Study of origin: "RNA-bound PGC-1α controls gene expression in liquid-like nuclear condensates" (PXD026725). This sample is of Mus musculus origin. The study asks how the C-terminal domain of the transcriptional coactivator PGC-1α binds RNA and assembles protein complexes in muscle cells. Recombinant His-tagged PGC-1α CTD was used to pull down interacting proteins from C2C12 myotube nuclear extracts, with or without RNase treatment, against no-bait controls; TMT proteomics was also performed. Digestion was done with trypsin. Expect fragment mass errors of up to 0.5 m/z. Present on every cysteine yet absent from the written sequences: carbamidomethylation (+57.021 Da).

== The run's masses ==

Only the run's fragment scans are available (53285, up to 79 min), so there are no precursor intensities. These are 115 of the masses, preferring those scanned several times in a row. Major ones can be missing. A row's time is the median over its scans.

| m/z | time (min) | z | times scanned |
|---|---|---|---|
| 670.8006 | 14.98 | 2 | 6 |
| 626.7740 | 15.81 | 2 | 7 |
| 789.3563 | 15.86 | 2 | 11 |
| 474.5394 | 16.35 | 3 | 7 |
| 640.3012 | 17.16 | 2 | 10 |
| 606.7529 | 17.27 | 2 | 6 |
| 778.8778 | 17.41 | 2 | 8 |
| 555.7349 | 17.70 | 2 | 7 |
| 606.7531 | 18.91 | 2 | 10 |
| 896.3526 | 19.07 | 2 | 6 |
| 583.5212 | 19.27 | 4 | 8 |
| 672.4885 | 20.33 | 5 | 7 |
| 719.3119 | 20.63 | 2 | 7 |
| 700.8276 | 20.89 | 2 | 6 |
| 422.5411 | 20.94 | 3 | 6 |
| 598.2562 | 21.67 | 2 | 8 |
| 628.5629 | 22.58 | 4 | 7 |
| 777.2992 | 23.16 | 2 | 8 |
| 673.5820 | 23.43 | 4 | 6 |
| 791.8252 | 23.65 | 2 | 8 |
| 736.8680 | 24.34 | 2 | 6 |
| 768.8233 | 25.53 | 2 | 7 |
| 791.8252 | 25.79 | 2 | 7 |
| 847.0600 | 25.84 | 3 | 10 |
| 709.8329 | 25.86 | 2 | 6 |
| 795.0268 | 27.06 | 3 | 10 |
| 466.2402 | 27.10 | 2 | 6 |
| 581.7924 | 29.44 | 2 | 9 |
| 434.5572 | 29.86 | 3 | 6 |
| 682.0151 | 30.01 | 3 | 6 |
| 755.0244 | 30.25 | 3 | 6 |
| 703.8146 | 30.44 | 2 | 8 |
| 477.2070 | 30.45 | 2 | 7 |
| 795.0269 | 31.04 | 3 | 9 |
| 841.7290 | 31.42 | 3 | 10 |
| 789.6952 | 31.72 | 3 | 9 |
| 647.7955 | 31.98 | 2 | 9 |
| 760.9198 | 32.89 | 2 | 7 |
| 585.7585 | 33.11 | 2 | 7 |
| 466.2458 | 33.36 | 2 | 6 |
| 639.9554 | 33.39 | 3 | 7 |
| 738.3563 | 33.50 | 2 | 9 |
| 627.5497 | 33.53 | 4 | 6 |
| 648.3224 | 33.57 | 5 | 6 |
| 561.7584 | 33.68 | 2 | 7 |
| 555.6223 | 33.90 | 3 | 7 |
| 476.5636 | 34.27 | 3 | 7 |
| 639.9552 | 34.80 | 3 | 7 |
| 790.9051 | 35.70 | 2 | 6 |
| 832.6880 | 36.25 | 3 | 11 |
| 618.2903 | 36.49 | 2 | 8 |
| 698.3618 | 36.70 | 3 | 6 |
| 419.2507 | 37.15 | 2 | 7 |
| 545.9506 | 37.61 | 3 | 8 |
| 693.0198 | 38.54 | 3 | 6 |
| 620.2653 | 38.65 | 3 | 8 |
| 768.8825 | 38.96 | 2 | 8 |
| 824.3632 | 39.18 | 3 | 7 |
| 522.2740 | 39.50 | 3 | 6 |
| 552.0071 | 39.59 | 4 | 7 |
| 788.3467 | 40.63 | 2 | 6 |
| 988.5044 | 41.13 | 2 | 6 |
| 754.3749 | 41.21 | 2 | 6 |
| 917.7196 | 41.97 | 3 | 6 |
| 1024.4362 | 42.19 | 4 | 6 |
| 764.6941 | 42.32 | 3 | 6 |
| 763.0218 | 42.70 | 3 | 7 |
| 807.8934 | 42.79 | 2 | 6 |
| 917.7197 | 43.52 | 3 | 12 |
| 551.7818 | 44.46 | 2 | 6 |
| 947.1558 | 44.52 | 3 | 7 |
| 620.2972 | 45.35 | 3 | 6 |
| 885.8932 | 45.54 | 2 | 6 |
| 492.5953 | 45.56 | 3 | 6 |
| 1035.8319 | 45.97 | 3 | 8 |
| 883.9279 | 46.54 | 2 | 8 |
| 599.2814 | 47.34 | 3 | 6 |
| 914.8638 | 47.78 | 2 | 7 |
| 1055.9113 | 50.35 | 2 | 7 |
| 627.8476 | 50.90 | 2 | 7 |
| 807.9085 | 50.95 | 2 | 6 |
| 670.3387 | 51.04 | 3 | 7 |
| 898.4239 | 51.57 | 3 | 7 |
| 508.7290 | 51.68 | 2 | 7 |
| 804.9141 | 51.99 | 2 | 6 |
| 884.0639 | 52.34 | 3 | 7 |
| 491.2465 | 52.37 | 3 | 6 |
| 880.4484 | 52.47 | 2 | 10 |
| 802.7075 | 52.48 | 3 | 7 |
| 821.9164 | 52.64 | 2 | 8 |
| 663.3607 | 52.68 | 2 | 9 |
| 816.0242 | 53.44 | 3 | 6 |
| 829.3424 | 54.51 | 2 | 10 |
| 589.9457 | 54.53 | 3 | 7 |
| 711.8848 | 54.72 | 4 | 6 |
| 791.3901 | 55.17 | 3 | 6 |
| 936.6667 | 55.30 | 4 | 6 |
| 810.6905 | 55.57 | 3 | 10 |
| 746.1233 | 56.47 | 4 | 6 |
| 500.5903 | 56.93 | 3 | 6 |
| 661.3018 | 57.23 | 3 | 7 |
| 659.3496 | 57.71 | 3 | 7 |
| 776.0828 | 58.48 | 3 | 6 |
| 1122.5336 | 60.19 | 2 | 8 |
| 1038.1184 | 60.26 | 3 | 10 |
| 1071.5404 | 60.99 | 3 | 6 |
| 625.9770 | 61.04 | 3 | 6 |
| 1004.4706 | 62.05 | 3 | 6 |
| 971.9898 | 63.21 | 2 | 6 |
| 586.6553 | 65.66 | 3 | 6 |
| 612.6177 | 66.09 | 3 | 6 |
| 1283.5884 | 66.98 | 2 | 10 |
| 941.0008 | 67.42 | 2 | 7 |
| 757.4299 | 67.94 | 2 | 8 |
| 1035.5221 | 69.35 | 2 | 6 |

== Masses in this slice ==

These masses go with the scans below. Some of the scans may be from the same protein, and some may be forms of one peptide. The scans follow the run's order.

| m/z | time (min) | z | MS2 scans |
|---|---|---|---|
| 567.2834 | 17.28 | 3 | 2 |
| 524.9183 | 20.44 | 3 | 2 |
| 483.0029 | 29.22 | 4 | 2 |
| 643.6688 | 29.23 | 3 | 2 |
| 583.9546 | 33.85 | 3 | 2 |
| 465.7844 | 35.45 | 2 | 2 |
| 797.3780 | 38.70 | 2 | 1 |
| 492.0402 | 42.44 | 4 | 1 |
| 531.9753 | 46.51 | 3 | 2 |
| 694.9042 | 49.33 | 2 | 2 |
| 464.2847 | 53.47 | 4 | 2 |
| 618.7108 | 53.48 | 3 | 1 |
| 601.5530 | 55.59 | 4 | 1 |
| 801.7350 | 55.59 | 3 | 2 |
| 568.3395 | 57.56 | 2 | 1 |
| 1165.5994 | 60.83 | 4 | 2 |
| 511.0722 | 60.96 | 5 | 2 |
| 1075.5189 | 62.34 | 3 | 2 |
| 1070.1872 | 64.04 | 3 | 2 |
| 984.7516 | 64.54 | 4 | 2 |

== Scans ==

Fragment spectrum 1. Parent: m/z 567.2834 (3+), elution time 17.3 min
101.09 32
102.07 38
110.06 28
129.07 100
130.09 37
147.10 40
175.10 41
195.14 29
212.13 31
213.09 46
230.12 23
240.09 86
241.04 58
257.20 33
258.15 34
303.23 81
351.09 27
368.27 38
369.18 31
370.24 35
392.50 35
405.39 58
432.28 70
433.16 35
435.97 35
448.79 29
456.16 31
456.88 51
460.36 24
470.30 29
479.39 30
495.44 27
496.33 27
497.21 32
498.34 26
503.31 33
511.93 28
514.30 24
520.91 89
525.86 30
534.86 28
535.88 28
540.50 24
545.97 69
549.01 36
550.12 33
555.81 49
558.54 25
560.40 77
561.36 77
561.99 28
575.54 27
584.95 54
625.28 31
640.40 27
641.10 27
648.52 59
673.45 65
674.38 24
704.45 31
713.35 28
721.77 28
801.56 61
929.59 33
Fragment matches:
175.10	y(1) +R
303.23	y(2) +Q
432.28	y(3) +E
560.40	y(4) +K
673.45	y(5) +L
801.56	y(6) +Q
929.59	y(7) +Q
721.77	y(11)^2+
258.15	b(2) +QE
514.30	b(8)^2+
497.21	b(4)-H2O
625.28	b(5)-H2O
101.09	a(1)
230.12	a(2)
561.36	p-H2O^3+
674.38	y(5) iso1
Putative peptide: QEEQQQQQLKEQR
Confidence: very high
Source protein: Leiomodin-3 (Lmod3, E9QA62)

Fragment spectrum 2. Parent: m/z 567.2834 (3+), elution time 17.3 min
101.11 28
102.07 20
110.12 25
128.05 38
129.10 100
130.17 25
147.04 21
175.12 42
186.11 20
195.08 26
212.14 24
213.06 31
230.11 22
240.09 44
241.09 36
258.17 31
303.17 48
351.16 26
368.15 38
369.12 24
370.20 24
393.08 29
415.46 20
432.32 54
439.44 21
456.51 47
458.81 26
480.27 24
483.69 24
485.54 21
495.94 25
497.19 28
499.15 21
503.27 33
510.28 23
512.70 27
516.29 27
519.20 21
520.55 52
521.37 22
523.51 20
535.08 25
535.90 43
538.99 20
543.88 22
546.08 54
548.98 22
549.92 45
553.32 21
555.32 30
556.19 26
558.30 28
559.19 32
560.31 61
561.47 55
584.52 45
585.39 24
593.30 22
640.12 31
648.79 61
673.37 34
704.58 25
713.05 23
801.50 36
The same precursor as scan 1 and at about the same time. Recurring here: that scan's b(2), y(1), y(2), y(3), y(4), y(5) and y(6).
Fragment matches:
175.12	y(1) +R
303.17	y(2) +Q
432.32	y(3) +E
560.31	y(4) +K
673.37	y(5) +L
801.50	y(6) +Q
593.30	y(9)^2+ +QQQ
258.17	b(2) +QE
240.09	b(2)-H2O
497.19	b(4)-H2O
101.11	a(1)
230.11	a(2)
Putative peptide: QEEQQQQQLKEQR
Confidence: very high
Source protein: Leiomodin-3 (Lmod3, E9QA62)

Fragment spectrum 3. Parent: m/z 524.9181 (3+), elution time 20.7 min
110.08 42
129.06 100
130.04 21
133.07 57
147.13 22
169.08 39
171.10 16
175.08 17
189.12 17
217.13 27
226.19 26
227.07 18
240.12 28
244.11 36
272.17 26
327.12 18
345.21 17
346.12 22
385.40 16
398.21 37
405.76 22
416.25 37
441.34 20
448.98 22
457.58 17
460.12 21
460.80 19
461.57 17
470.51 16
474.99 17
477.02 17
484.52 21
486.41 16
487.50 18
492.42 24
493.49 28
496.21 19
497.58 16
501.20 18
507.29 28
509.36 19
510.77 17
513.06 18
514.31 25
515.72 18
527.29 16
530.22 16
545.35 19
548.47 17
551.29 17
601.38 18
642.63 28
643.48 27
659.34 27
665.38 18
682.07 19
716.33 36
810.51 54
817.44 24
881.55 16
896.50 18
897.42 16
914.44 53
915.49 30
Fragment matches:
147.13	y(1) +K
398.21	y(3) +NH
545.35	y(4) +F
716.33	y(6) +GN
817.44	y(7) +T
493.49	y(9)^2+ +AP
665.38	y(12)^2+ +TDK
244.11	b(2) +DQ
345.21	b(3) +T
460.12	b(4) +D
129.06	y(1)-H2O
527.29	y(4)-H2O
327.12	b(3)-H2O
659.34	y(5) or b(6)
914.44	y(8) or b(9)
110.08	immonium H
Putative peptide: DQTDKAPTGNFNHK
Confidence: very high
Source protein: Leiomodin-3 (Lmod3, E9QA62)

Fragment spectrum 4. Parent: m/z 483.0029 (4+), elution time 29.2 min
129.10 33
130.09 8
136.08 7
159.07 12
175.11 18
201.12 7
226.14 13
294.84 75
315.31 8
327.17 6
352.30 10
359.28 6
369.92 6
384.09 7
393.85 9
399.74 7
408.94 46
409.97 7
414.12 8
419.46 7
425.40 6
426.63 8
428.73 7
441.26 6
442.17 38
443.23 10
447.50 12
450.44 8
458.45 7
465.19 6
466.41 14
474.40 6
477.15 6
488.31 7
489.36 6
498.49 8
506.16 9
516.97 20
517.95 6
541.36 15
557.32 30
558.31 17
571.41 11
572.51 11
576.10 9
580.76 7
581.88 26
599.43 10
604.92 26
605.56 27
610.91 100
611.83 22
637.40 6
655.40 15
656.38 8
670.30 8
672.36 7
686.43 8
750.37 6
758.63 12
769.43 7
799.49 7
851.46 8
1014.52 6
Fragment matches:
175.11	y(1) +R
294.84	y(5)^2+
352.30	y(6)^2+ +D
408.94	y(7)^2+ +L
466.41	y(8)^2+ +D
516.97	y(9)^2+ +T
580.76	y(10)^2+ +Q
758.63	y(14)^2+
506.16	y(14)^3+
581.88	y(16)^3+ +AR
610.91	y(17)^3+ +S
414.12	b(4)
655.40	b(7) +PSG
769.43	b(8) +N
557.32	b(11)^2+ +QTD
571.41	y(5)-NH3
686.43	y(6)-NH3
799.49	y(7)-NH3
637.40	b(7)-H2O
159.07	a(2)
604.92	b(12)-H2O^2+ or y(17)-H2O^3+
656.38	b(7) iso1
Putative peptide: VSARPSGNQTDLDGSLRR
Confidence: very high
Source protein: Leiomodin-3 (Lmod3, E9QA62)

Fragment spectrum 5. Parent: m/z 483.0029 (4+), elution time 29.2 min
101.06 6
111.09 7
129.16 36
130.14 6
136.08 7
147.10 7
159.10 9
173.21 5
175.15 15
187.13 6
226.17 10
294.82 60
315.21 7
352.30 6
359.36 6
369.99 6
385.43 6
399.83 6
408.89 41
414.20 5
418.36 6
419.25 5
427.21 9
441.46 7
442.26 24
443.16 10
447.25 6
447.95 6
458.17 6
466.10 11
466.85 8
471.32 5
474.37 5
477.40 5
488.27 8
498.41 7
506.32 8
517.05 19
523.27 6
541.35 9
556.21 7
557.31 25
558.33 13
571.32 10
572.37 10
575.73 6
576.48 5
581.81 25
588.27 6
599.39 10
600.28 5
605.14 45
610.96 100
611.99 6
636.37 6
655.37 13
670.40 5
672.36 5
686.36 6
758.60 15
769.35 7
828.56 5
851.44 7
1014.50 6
The same precursor as scan 4 and at about the same time. The peaks in common include scan 4's b(11)^2+, y(1), y(5)^2+, y(7)^2+, y(9)^2+, y(14)^2+, y(16)^3+ and y(17)^3+.
Fragment matches:
175.15	y(1) +R
588.27	y(5)
294.82	y(5)^2+
408.89	y(7)^2+ +LD
517.05	y(9)^2+ +TD
758.60	y(14)^2+
581.81	y(16)^3+ +AR
610.96	y(17)^3+ +S
187.13	b(2) +VS
414.20	b(4) +AR
655.37	b(7) +PSG
769.35	b(8) +N
557.31	b(11)^2+ +QTD
427.21	y(3)-NH3
571.32	y(5)-NH3
686.36	y(6)-NH3
159.10	a(2)
Putative peptide: VSARPSGNQTDLDGSLRR
Confidence: very high
Source protein: Leiomodin-3 (Lmod3, E9QA62)

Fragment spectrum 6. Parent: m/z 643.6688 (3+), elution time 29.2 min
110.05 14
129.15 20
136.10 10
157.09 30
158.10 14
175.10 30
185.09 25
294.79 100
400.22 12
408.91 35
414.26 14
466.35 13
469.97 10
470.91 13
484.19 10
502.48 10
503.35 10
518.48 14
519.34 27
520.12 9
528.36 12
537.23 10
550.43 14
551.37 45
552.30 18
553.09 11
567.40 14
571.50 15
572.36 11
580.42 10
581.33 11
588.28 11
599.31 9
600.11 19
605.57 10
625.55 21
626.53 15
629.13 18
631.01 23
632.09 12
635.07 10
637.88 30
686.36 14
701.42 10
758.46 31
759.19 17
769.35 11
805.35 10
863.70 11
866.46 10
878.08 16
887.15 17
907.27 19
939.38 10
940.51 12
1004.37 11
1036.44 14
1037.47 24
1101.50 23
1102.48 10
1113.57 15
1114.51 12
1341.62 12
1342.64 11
The same neutral mass as scan 4, at another charge and at about the same time. Recurring here: that scan's b(4), b(8), y(1), y(5)^2+, y(7)^2+, y(8)^2+ and y(14)^2+.
Fragment matches:
175.10	y(1) +R
588.28	y(5)
294.79	y(5)^2+
408.91	y(7)^2+ +LD
466.35	y(8)^2+ +D
758.46	y(14)^2+
414.26	b(4)
769.35	b(8)
1113.57	b(11) +QTD
1341.62	b(13) +LD
878.08	b(17)^2+
157.09	y(1)-H2O
686.36	y(6)-NH3
1114.51	b(11) iso1
1342.64	b(13) iso1
Putative peptide: VSARPSGNQTDLDGSLRR
Confidence: high
Source protein: Leiomodin-3 (Lmod3, E9QA62)

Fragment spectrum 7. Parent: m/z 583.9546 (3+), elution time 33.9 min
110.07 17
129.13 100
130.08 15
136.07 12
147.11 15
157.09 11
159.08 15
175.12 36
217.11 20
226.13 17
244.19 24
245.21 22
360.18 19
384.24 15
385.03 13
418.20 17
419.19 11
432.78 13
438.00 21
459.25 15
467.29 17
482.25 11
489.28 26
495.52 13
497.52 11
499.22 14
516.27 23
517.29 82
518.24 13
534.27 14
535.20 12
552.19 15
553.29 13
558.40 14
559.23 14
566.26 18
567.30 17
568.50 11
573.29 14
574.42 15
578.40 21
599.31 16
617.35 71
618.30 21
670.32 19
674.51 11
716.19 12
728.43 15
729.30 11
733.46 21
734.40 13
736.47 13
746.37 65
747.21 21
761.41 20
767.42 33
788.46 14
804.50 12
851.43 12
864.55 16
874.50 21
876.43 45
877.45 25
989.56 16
Fragment matches:
175.12	y(1) +R
459.25	y(3) +FH
516.27	y(4) +G
617.35	y(5) +T
746.37	y(6) +E
874.50	y(7) +K
438.00	y(7)^2+
989.56	y(8) +D
495.52	y(8)^2+
159.08	b(2)^2+ +RC
418.20	b(3) +T
517.29	b(4) +V
761.41	b(6) +PF
876.43	b(7) +D
599.31	y(5)-H2O
558.40	b(9)-H2O^2+
129.13	a(1)
489.28	a(4)
157.09	y(1)-H2O or y(2)^2+
788.46	b(13)^2+ or y(13)-H2O^2+
110.07	immonium H
518.24	b(4) iso1
618.30	y(5) iso1
747.21	y(6) iso1
877.45	b(7) iso1
Putative peptide: RCTVPFDKETGFHR
Confidence: very high
Source protein: SRA stem-loop-interacting RNA-binding protein, mitochondrial (Slirp, Q9D8T7)

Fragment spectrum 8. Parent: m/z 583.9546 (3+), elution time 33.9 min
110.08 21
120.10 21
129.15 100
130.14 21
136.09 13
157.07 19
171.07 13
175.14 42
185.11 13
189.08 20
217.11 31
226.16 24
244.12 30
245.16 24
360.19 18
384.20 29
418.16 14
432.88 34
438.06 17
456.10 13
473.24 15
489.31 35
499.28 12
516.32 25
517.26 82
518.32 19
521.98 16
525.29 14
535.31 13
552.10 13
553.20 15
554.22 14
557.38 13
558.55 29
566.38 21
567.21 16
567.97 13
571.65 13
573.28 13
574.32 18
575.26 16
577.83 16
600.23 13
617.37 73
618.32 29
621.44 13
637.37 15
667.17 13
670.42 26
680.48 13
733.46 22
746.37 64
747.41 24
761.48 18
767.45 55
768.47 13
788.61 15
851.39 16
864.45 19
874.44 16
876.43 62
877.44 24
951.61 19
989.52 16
The same precursor as scan 7 and at about the same time. The peaks in common include scan 7's b(6), b(7), y(1), y(4), y(5), y(6), y(7) and y(8).
Fragment matches:
175.14	y(1) +R
516.32	y(4) +GFH
617.37	y(5) +T
746.37	y(6) +E
874.44	y(7) +K
989.52	y(8) +D
667.17	y(11)^2+ +VPF
418.16	b(3) +RCT
517.26	b(4) +V
761.48	b(6) +PF
876.43	b(7) +D
637.37	b(11)-H2O^2+
129.15	a(1)
489.31	a(4)
499.28	b(4)-H2O or y(4)-NH3
788.61	b(13)^2+ or y(13)-H2O^2+
110.08	immonium H
120.10	immonium F
518.32	b(4) iso1
618.32	y(5) iso1
747.41	y(6) iso1
877.44	b(7) iso1
Putative peptide: RCTVPFDKETGFHR
Confidence: very high
Source protein: SRA stem-loop-interacting RNA-binding protein, mitochondrial (Slirp, Q9D8T7)

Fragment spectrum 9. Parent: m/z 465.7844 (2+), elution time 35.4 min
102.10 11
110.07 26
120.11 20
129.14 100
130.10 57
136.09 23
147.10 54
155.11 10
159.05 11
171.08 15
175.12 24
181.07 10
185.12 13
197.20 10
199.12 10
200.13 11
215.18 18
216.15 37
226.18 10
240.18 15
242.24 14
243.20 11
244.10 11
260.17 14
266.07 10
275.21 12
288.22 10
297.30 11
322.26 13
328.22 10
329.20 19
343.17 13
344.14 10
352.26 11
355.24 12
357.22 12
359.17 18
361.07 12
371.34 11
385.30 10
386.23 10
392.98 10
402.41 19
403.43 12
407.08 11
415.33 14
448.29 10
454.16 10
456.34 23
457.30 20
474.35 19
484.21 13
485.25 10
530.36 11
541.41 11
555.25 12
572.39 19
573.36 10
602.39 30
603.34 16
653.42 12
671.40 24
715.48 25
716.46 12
Fragment matches:
147.10	y(1) +K
260.17	y(2) +I
474.35	y(4) +DV
602.39	y(5) +K
715.48	y(6) +L
216.15	b(2) +TN
329.20	b(3) +L
572.39	b(5) +KD
671.40	b(6) +V
129.14	y(1)-H2O
242.24	y(2)-H2O
199.12	b(2)-NH3
555.25	b(5)-NH3
653.42	b(6)-H2O
716.46	y(6) iso1
Putative peptide: TNLKDVIK
Confidence: very high
Source protein: Leiomodin-3 (Lmod3, E9QA62)

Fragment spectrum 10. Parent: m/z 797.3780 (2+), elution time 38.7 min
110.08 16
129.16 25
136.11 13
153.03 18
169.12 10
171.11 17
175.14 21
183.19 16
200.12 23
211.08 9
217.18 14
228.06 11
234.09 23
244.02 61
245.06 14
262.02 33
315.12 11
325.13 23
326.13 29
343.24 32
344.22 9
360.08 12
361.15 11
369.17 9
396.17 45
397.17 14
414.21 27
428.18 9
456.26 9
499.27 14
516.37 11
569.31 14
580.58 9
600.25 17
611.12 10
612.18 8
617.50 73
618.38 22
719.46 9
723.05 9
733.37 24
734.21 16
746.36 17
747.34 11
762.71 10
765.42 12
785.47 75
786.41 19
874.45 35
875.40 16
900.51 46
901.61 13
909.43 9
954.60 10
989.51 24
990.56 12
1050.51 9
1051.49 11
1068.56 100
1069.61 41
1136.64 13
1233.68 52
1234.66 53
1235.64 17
Against scan 7, this peptide measures about 156.10 Da lighter. The peaks in common include that scan's y(1), y(4), y(6), y(7) and y(8). Moved by the same mass: that scan's b(3) to 262.02 (b(2) here), b(4) to 361.15 (b(3) here).
Fragment matches:
175.14	y(1) +R
516.37	y(4) +GFH
746.36	y(6) +ET
874.45	y(7) +K
989.51	y(8) +D
1136.64	y(9) +F
1233.68	y(10) +P
262.02	b(2) +CT
361.15	b(3) +V
499.27	y(4)-NH3
244.02	b(2)-H2O
343.24	b(3)-H2O
234.09	a(2)
1050.51	a(9)
617.50	y(10)^2+ or y(5)
110.08	immonium H
875.40	y(7) iso1
990.56	y(8) iso1
Putative peptide: CTVPFDKETGFHR
Confidence: very high
Source protein: SRA stem-loop-interacting RNA-binding protein, mitochondrial (Slirp, Q9D8T7)

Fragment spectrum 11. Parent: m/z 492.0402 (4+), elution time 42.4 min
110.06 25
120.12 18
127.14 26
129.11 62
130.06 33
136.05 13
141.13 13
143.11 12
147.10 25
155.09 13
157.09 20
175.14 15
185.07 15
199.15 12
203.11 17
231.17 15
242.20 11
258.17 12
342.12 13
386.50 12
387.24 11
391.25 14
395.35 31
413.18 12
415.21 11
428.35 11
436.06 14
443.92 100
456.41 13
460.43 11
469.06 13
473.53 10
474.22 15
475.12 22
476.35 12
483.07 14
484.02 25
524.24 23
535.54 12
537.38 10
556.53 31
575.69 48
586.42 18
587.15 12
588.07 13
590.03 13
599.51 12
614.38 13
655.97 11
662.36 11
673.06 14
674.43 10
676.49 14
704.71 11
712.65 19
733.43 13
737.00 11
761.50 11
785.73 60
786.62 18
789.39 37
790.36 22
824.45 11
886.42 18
Fragment matches: none made
Putative peptide: none found

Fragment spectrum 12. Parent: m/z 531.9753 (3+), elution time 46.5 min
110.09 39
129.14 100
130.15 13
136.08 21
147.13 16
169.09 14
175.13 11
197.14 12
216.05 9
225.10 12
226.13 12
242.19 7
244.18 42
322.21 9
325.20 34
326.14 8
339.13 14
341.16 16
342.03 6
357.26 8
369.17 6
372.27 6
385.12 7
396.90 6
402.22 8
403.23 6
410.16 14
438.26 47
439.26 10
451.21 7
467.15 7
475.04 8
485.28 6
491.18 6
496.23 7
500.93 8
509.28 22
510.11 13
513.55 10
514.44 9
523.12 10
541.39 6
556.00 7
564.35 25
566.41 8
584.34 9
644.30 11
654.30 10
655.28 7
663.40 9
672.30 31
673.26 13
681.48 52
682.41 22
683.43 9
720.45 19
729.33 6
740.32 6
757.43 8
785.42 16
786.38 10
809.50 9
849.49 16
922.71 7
Fragment matches:
147.13	y(1) +K
244.18	y(2) +P
357.26	y(3) +L
485.28	y(4) +Q
584.34	y(5) +V
681.48	y(6) +P
809.50	y(7) +K
922.71	y(8) +L
225.10	b(2) +HS
339.13	b(3) +N
438.26	b(4) +V
509.28	b(5) +A
672.30	b(6) +Y
785.42	b(7) +L
129.14	y(1)-H2O
226.13	y(2)-H2O
566.41	y(5)-H2O
663.40	y(6)-H2O
322.21	b(3)-NH3
491.18	b(5)-H2O
654.30	b(6)-H2O
197.14	a(2)
644.30	a(6)
110.09	immonium H
136.08	immonium Y
439.26	b(4) iso1
673.26	b(6) iso1
682.41	y(6) iso1
786.38	b(7) iso1
Putative peptide: HSNVAYLKPVQLPK
Confidence: very high
Source protein: Leiomodin-3 (Lmod3, E9QA62)

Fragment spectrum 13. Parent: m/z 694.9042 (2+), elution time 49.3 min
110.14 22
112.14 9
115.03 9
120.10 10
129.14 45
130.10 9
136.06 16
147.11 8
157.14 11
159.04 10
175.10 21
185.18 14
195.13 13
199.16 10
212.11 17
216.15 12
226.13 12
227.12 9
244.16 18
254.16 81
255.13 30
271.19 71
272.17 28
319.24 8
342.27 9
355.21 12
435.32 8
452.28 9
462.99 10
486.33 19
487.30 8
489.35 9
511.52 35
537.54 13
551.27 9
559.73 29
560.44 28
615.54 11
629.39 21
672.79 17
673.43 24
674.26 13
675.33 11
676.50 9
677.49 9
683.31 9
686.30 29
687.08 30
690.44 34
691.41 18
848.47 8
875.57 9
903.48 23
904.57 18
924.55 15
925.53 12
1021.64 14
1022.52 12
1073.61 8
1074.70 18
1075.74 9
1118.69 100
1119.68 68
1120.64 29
Fragment matches:
175.10	y(1) +R
272.17	y(2) +P
486.33	y(4) +IT
924.55	y(8)
462.99	y(8)^2+
1021.64	y(9) +P
511.52	y(9)^2+
1118.69	y(10) +P
271.19	b(2) +NR
903.48	b(8)
157.14	y(1)-H2O
355.21	y(3)-H2O
254.16	y(2)-H2O or b(2)-NH3
487.30	y(4) iso1
1022.52	y(9) iso1
1119.68	y(10) iso1
Putative peptide: NRPPPLVEITPR
Confidence: very high
Source protein: Leiomodin-3 (Lmod3, E9QA62)

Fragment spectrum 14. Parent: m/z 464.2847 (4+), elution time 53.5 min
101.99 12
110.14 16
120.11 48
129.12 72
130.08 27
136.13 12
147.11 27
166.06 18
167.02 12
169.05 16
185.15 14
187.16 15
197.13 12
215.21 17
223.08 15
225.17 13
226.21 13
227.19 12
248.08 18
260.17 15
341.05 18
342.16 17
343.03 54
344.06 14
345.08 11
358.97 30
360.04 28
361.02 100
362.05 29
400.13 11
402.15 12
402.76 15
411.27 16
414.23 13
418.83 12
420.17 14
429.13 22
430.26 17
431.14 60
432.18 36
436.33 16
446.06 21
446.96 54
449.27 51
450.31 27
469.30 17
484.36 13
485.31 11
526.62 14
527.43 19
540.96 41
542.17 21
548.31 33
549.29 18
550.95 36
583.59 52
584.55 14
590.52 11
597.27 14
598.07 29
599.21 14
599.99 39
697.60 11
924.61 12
Fragment matches:
147.11	y(1) +K
248.08	y(2) +T
449.27	y(4) +SN
548.31	y(5) +V
540.96	b(10)^2+
361.02	b(10)^3+
597.27	b(11)^2+ +I
129.12	y(1)-H2O
225.17	b(2)-NH3 or y(4)^2+
Putative peptide: KLNILTRPSGILVSNTK
Confidence: very high
Source protein: Zinc finger CCHC domain-containing protein 8 (Zcchc8, Q9CYA6)

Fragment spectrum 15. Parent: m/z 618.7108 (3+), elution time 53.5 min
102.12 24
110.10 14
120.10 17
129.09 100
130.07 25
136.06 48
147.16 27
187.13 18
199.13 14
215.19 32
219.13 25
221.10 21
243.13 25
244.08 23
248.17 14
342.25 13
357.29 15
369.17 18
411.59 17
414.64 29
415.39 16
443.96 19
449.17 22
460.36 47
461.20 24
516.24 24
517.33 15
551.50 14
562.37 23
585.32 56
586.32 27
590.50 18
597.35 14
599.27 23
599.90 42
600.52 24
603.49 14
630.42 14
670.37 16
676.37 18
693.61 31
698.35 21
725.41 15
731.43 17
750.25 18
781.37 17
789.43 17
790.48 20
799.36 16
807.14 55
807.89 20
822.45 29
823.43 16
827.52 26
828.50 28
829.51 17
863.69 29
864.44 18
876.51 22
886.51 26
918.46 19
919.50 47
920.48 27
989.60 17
The same neutral mass as scan 14, at another charge and at about the same time. Recurring here: scan 14's b(11)^2+, y(1), y(2) and y(4).
Fragment matches:
147.16	y(1) +K
248.17	y(2) +T
449.17	y(4) +SN
918.46	y(9)
693.61	y(13)^2+
750.25	y(14)^2+ +I
807.14	y(15)^2+ +N
863.69	y(16)^2+ +L
597.35	b(11)^2+
129.09	y(1)-H2O
342.25	b(6)^2+ or b(9)^3+
Putative peptide: KLNILTRPSGILVSNTK
Confidence: very high
Source protein: Zinc finger CCHC domain-containing protein 8 (Zcchc8, Q9CYA6)

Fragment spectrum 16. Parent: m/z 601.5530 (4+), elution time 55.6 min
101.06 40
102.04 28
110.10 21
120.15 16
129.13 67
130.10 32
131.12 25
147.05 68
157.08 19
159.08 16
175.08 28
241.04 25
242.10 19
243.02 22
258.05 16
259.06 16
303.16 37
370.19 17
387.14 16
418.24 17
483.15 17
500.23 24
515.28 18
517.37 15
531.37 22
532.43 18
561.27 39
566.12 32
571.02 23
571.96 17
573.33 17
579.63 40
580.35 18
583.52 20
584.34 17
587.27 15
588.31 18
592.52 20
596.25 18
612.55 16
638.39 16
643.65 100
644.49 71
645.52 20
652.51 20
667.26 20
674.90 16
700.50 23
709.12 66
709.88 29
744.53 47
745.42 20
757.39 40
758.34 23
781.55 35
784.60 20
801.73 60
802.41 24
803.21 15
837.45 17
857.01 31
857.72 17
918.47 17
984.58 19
Fragment matches:
147.05	y(1) +K
418.24	y(4) +DGV
531.37	y(5) +I
781.55	y(7) +HI
918.47	y(8) +H
588.31	y(10)^2+ +QE
652.51	y(11)^2+ +Q
709.12	y(12)^2+ +L
744.53	y(13)^2+ +A
801.73	y(14)^2+ +N
175.08	b(2) +SS
561.27	b(5) +QEE
802.41	b(7) +LQ
129.13	y(1)-H2O
157.08	b(2)-H2O
984.58	b(17)-H2O^2+
303.16	b(3) or y(3)
110.10	immonium H
803.21	b(7) iso1
Putative peptide: SSQEELQNALQQEHHIIDGVK
Confidence: very high
Source protein: SRA stem-loop-interacting RNA-binding protein, mitochondrial (Slirp, Q9D8T7)

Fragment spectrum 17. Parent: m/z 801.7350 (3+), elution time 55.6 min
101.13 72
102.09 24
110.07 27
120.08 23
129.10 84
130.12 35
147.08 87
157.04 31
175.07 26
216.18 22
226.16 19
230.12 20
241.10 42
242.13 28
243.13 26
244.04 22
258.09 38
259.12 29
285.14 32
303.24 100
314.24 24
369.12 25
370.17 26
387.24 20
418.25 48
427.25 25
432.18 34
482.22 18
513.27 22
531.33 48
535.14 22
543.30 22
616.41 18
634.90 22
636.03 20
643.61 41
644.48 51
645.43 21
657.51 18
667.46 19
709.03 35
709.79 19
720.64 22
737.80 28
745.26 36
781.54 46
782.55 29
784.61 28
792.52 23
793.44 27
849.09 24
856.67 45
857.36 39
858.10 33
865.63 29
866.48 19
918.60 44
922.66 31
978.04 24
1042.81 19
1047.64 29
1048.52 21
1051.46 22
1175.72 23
Same neutral mass as scan 16, in a different charge state and at about the same time. Recurring here: scan 16's b(2), y(1), y(4), y(5), y(7), y(8) and y(12)^2+.
Fragment matches:
147.08	y(1) +K
303.24	y(3) +GV
418.25	y(4) +D
531.33	y(5) +I
644.48	y(6) +I
781.54	y(7) +H
918.60	y(8) +H
1047.64	y(9) +E
1175.72	y(10) +Q
709.03	y(12)^2+ +LQ
865.63	y(15)^2+ +QNA
175.07	b(2) +SS
432.18	b(4) +QE
129.10	y(1)-H2O
513.27	y(5)-H2O
792.52	y(14)-H2O^2+
285.14	b(3)-H2O
543.30	b(5)-H2O
1051.46	y(18)^2+ or b(18)^2+
110.07	immonium H
645.43	y(6) iso1
782.55	y(7) iso1
1048.52	y(9) iso1
Putative peptide: SSQEELQNALQQEHHIIDGVK
Confidence: very high
Source protein: SRA stem-loop-interacting RNA-binding protein, mitochondrial (Slirp, Q9D8T7)

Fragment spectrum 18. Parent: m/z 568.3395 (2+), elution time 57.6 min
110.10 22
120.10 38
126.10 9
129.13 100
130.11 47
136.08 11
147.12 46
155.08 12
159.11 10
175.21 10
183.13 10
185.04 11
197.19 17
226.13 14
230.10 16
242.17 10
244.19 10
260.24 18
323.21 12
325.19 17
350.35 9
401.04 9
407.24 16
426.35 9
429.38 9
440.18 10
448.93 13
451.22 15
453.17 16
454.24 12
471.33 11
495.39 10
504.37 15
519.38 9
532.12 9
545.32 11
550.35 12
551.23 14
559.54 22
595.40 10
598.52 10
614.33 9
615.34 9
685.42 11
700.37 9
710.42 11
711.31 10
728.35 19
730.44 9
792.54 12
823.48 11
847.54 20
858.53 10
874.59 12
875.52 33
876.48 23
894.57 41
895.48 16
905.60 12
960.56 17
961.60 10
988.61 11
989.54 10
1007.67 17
Fragment matches:
147.12	y(1) +K
260.24	y(2) +L
407.24	y(3) +F
595.40	y(5) +TS
710.42	y(6) +D
823.48	y(7) +L
894.57	y(8) +A
1007.67	y(9) +L
504.37	y(9)^2+
242.17	b(2) +KL
426.35	b(4) +AL
129.13	y(1)-H2O
858.53	b(8)-H2O
559.54	p-H2O^2+
120.10	immonium F
895.48	y(8) iso1
Putative peptide: KLALDTSFLK
Confidence: very high
Source protein: Leiomodin-3 (Lmod3, E9QA62)

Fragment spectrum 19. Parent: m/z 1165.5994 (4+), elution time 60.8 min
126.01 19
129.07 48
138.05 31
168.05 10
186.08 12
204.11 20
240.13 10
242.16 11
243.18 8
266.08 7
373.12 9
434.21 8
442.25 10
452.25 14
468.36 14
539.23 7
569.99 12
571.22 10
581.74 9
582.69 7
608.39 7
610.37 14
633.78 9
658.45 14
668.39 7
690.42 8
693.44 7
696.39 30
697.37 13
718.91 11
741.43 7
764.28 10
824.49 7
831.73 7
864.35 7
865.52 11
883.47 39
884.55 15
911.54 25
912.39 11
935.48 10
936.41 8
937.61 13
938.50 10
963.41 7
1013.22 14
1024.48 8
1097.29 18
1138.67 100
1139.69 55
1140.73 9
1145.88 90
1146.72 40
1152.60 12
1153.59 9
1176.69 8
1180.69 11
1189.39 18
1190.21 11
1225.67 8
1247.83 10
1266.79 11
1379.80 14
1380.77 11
Fragment matches: none made
Putative peptide: not identified

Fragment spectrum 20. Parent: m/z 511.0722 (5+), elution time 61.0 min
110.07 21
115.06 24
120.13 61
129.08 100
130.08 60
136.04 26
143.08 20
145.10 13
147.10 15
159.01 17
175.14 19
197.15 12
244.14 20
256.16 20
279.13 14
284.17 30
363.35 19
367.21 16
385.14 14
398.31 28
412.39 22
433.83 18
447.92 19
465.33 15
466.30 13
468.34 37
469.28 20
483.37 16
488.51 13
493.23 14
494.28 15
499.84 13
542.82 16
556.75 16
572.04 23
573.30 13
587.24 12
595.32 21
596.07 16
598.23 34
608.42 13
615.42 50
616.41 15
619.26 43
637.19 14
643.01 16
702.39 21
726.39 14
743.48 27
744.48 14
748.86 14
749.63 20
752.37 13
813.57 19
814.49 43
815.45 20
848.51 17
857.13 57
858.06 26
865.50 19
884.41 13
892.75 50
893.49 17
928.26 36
Fragment matches:
175.14	y(1) +R
468.34	y(4) +GHV
615.42	y(5) +F
743.48	y(6) +Q
814.49	y(7) +A
748.86	y(12)^2+
813.57	y(13)^2+ +E
857.13	y(14)^2+ +S
892.75	y(15)^2+ +A
928.26	y(16)^2+ +A
619.26	y(16)^3+
643.01	y(17)^3+ +A
726.39	y(6)-NH3
608.42	b(5)-H2O
110.07	immonium H
120.13	immonium F
159.01	immonium W
616.41	y(5) iso1
744.48	y(6) iso1
815.45	y(7) iso1
Putative peptide: KIPWTAAASELREHFAQFGHVR
Confidence: very high
Source protein: SRA stem-loop-interacting RNA-binding protein, mitochondrial (Slirp, Q9D8T7)

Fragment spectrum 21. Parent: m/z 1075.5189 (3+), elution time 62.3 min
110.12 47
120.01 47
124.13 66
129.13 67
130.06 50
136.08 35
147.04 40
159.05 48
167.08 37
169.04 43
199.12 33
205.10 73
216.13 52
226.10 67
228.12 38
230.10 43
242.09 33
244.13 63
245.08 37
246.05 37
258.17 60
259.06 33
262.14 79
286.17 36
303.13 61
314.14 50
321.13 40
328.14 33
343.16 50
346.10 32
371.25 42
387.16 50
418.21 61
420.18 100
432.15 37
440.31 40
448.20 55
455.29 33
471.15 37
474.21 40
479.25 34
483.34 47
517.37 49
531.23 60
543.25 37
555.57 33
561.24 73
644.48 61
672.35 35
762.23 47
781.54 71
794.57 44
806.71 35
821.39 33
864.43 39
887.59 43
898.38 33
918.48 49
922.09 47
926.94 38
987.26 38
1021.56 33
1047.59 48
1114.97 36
Compared with scan 17, this peptide measures about 821.35 Da heavier. Recurring here: scan 17's y(1), y(3), y(4), y(5), y(6), y(7), y(8) and y(9).
Fragment matches:
147.04	y(1) +K
246.05	y(2) +V
303.13	y(3) +G
418.21	y(4) +D
531.23	y(5) +I
644.48	y(6) +I
781.54	y(7) +H
918.48	y(8) +H
1047.59	y(9) +E
922.09	y(16)^2+
1114.97	y(19)^2+ +QEE
205.10	b(2) +GM[Oxidation]
262.14	b(3) +G
448.20	b(4) +W
110.12	immonium H
120.01	immonium F
159.05	immonium W
Putative peptide: GM[Oxidation]GWVQFSSQEELQNALQQEHHIIDGVK
Confidence: very high
Source protein: SRA stem-loop-interacting RNA-binding protein, mitochondrial (Slirp, Q9D8T7)

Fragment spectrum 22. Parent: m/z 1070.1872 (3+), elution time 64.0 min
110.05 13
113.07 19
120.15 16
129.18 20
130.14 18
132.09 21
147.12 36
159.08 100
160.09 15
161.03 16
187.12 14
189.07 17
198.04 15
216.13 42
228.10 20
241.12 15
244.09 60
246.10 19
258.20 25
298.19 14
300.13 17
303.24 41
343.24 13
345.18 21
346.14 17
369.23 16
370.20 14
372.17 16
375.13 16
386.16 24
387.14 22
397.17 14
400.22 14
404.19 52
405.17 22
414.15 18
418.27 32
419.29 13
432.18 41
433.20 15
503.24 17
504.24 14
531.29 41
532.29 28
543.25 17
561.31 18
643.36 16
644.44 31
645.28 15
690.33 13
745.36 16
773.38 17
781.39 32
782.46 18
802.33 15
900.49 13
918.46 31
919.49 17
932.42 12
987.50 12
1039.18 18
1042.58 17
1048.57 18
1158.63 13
Against scan 21, the neutral mass is about 16.00 Da lighter. The peaks in common include scan 21's y(1), y(3), y(4), y(6), y(7) and y(8). Moved by the same mass: that scan's b(2) to 189.07, b(4) to 432.18.
Fragment matches:
147.12	y(1) +K
303.24	y(3) +GV
418.27	y(4) +D
644.44	y(6) +II
781.39	y(7) +H
918.46	y(8) +H
189.07	b(2) +GM
432.18	b(4) +GW
400.22	y(4)-H2O
900.49	y(8)-H2O
414.15	b(4)-H2O
161.03	a(2)
503.24	a(5)
228.10	b(3)-H2O or y(2)-H2O
246.10	b(3) or y(2)
531.29	y(5) or b(5)
1158.63	y(20)^2+ or y(10)-NH3
110.05	immonium H
120.15	immonium F
159.08	immonium W
419.29	y(4) iso1
433.20	b(4) iso1
645.28	y(6) iso1
782.46	y(7) iso1
919.49	y(8) iso1
Putative peptide: GMGWVQFSSQEELQNALQQEHHIIDGVK
Confidence: high
Source protein: SRA stem-loop-interacting RNA-binding protein, mitochondrial (Slirp, Q9D8T7)

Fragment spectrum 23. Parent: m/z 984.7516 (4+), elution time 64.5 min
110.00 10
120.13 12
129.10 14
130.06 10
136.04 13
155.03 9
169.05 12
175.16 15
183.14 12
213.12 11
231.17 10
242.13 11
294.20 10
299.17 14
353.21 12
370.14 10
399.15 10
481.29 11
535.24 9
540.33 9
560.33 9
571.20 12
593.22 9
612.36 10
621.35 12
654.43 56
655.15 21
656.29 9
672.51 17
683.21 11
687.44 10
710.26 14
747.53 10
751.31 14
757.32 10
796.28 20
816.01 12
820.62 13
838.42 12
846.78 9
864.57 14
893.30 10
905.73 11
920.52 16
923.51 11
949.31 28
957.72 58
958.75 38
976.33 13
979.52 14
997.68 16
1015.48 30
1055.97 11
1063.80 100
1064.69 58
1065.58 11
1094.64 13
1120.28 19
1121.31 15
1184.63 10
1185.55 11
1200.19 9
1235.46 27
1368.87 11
Fragment matches:
175.16	y(1) +R
997.68	y(9)
1094.64	y(10) +P
864.57	y(16)^2+
957.72	y(17)^2+ +W
1063.80	y(19)^2+ +PD
1120.28	y(20)^2+ +L
1184.63	y(21)^2+ +E
1235.46	y(22)^2+ +T
1368.87	y(25)^2+ +GPL
242.13	b(2) +LQ
370.14	b(3) +Q
540.33	b(5) +GL
796.28	b(8) +AAN
979.52	y(9)-H2O
353.21	b(3)-NH3
654.43	y(12)^2+ or a(7)
747.53	y(14)^2+ or y(20)^3+
1015.48	y(28)^3+ or y(18)^2+
120.13	immonium F
136.04	immonium Y
Putative peptide: LQQGLAANPSGYGPLTELPDWSFADGRPAPPMKGQLR
Confidence: very high
Source protein: Large ribosomal subunit protein mL52 (Mrpl52, Q9D0Y8)

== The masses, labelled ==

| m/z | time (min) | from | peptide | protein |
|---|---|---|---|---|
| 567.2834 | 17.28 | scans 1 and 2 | QEEQQQQQLKEQR | Lmod3 |
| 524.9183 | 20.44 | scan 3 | DQTDKAPTGNFNHK | Lmod3 |
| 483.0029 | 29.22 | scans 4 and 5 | VSARPSGNQTDLDGSLRR | Lmod3 |
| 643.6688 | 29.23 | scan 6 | VSARPSGNQTDLDGSLRR | Lmod3 |
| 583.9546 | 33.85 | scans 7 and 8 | RCTVPFDKETGFHR | Slirp |
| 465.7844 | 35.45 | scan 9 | TNLKDVIK | Lmod3 |
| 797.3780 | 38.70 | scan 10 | CTVPFDKETGFHR | Slirp |
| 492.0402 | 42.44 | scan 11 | not assigned | - |
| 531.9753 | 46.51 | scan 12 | HSNVAYLKPVQLPK | Lmod3 |
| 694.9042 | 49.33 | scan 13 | NRPPPLVEITPR | Lmod3 |
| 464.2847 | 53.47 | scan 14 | KLNILTRPSGILVSNTK | Zcchc8 |
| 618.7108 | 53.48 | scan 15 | KLNILTRPSGILVSNTK | Zcchc8 |
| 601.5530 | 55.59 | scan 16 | SSQEELQNALQQEHHIIDGVK | Slirp |
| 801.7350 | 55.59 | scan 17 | SSQEELQNALQQEHHIIDGVK | Slirp |
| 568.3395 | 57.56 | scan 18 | KLALDTSFLK | Lmod3 |
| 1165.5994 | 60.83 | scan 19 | not assigned | - |
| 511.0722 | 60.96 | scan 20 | KIPWTAAASELREHFAQFGHVR | Slirp |
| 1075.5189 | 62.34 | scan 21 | GM[Oxidation]GWVQFSSQEELQNALQQEHHIIDGVK | Slirp |
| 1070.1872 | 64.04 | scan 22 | GMGWVQFSSQEELQNALQQEHHIIDGVK | Slirp |
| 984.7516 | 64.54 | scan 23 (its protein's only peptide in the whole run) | LQQGLAANPSGYGPLTELPDWSFADGRPAPPMKGQLR | Mrpl52 (rests on one peptide) |

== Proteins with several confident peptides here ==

- Scans 1, 2, 3, 4, 5, 6, 9, 12, 13 and 18: 7 peptides of Leiomodin-3 (Lmod3, E9QA62). These scans cover residues 56-69, 231-258, 413-425, 520-527, 535-546 and 555-568 of its 571 residues.
- Scans 7, 8, 10, 16, 17, 20, 21 and 22: 5 peptides of SRA stem-loop-interacting RNA-binding protein, mitochondrial (Slirp, Q9D8T7). These scans cover residues 25-88 of its 112 residues.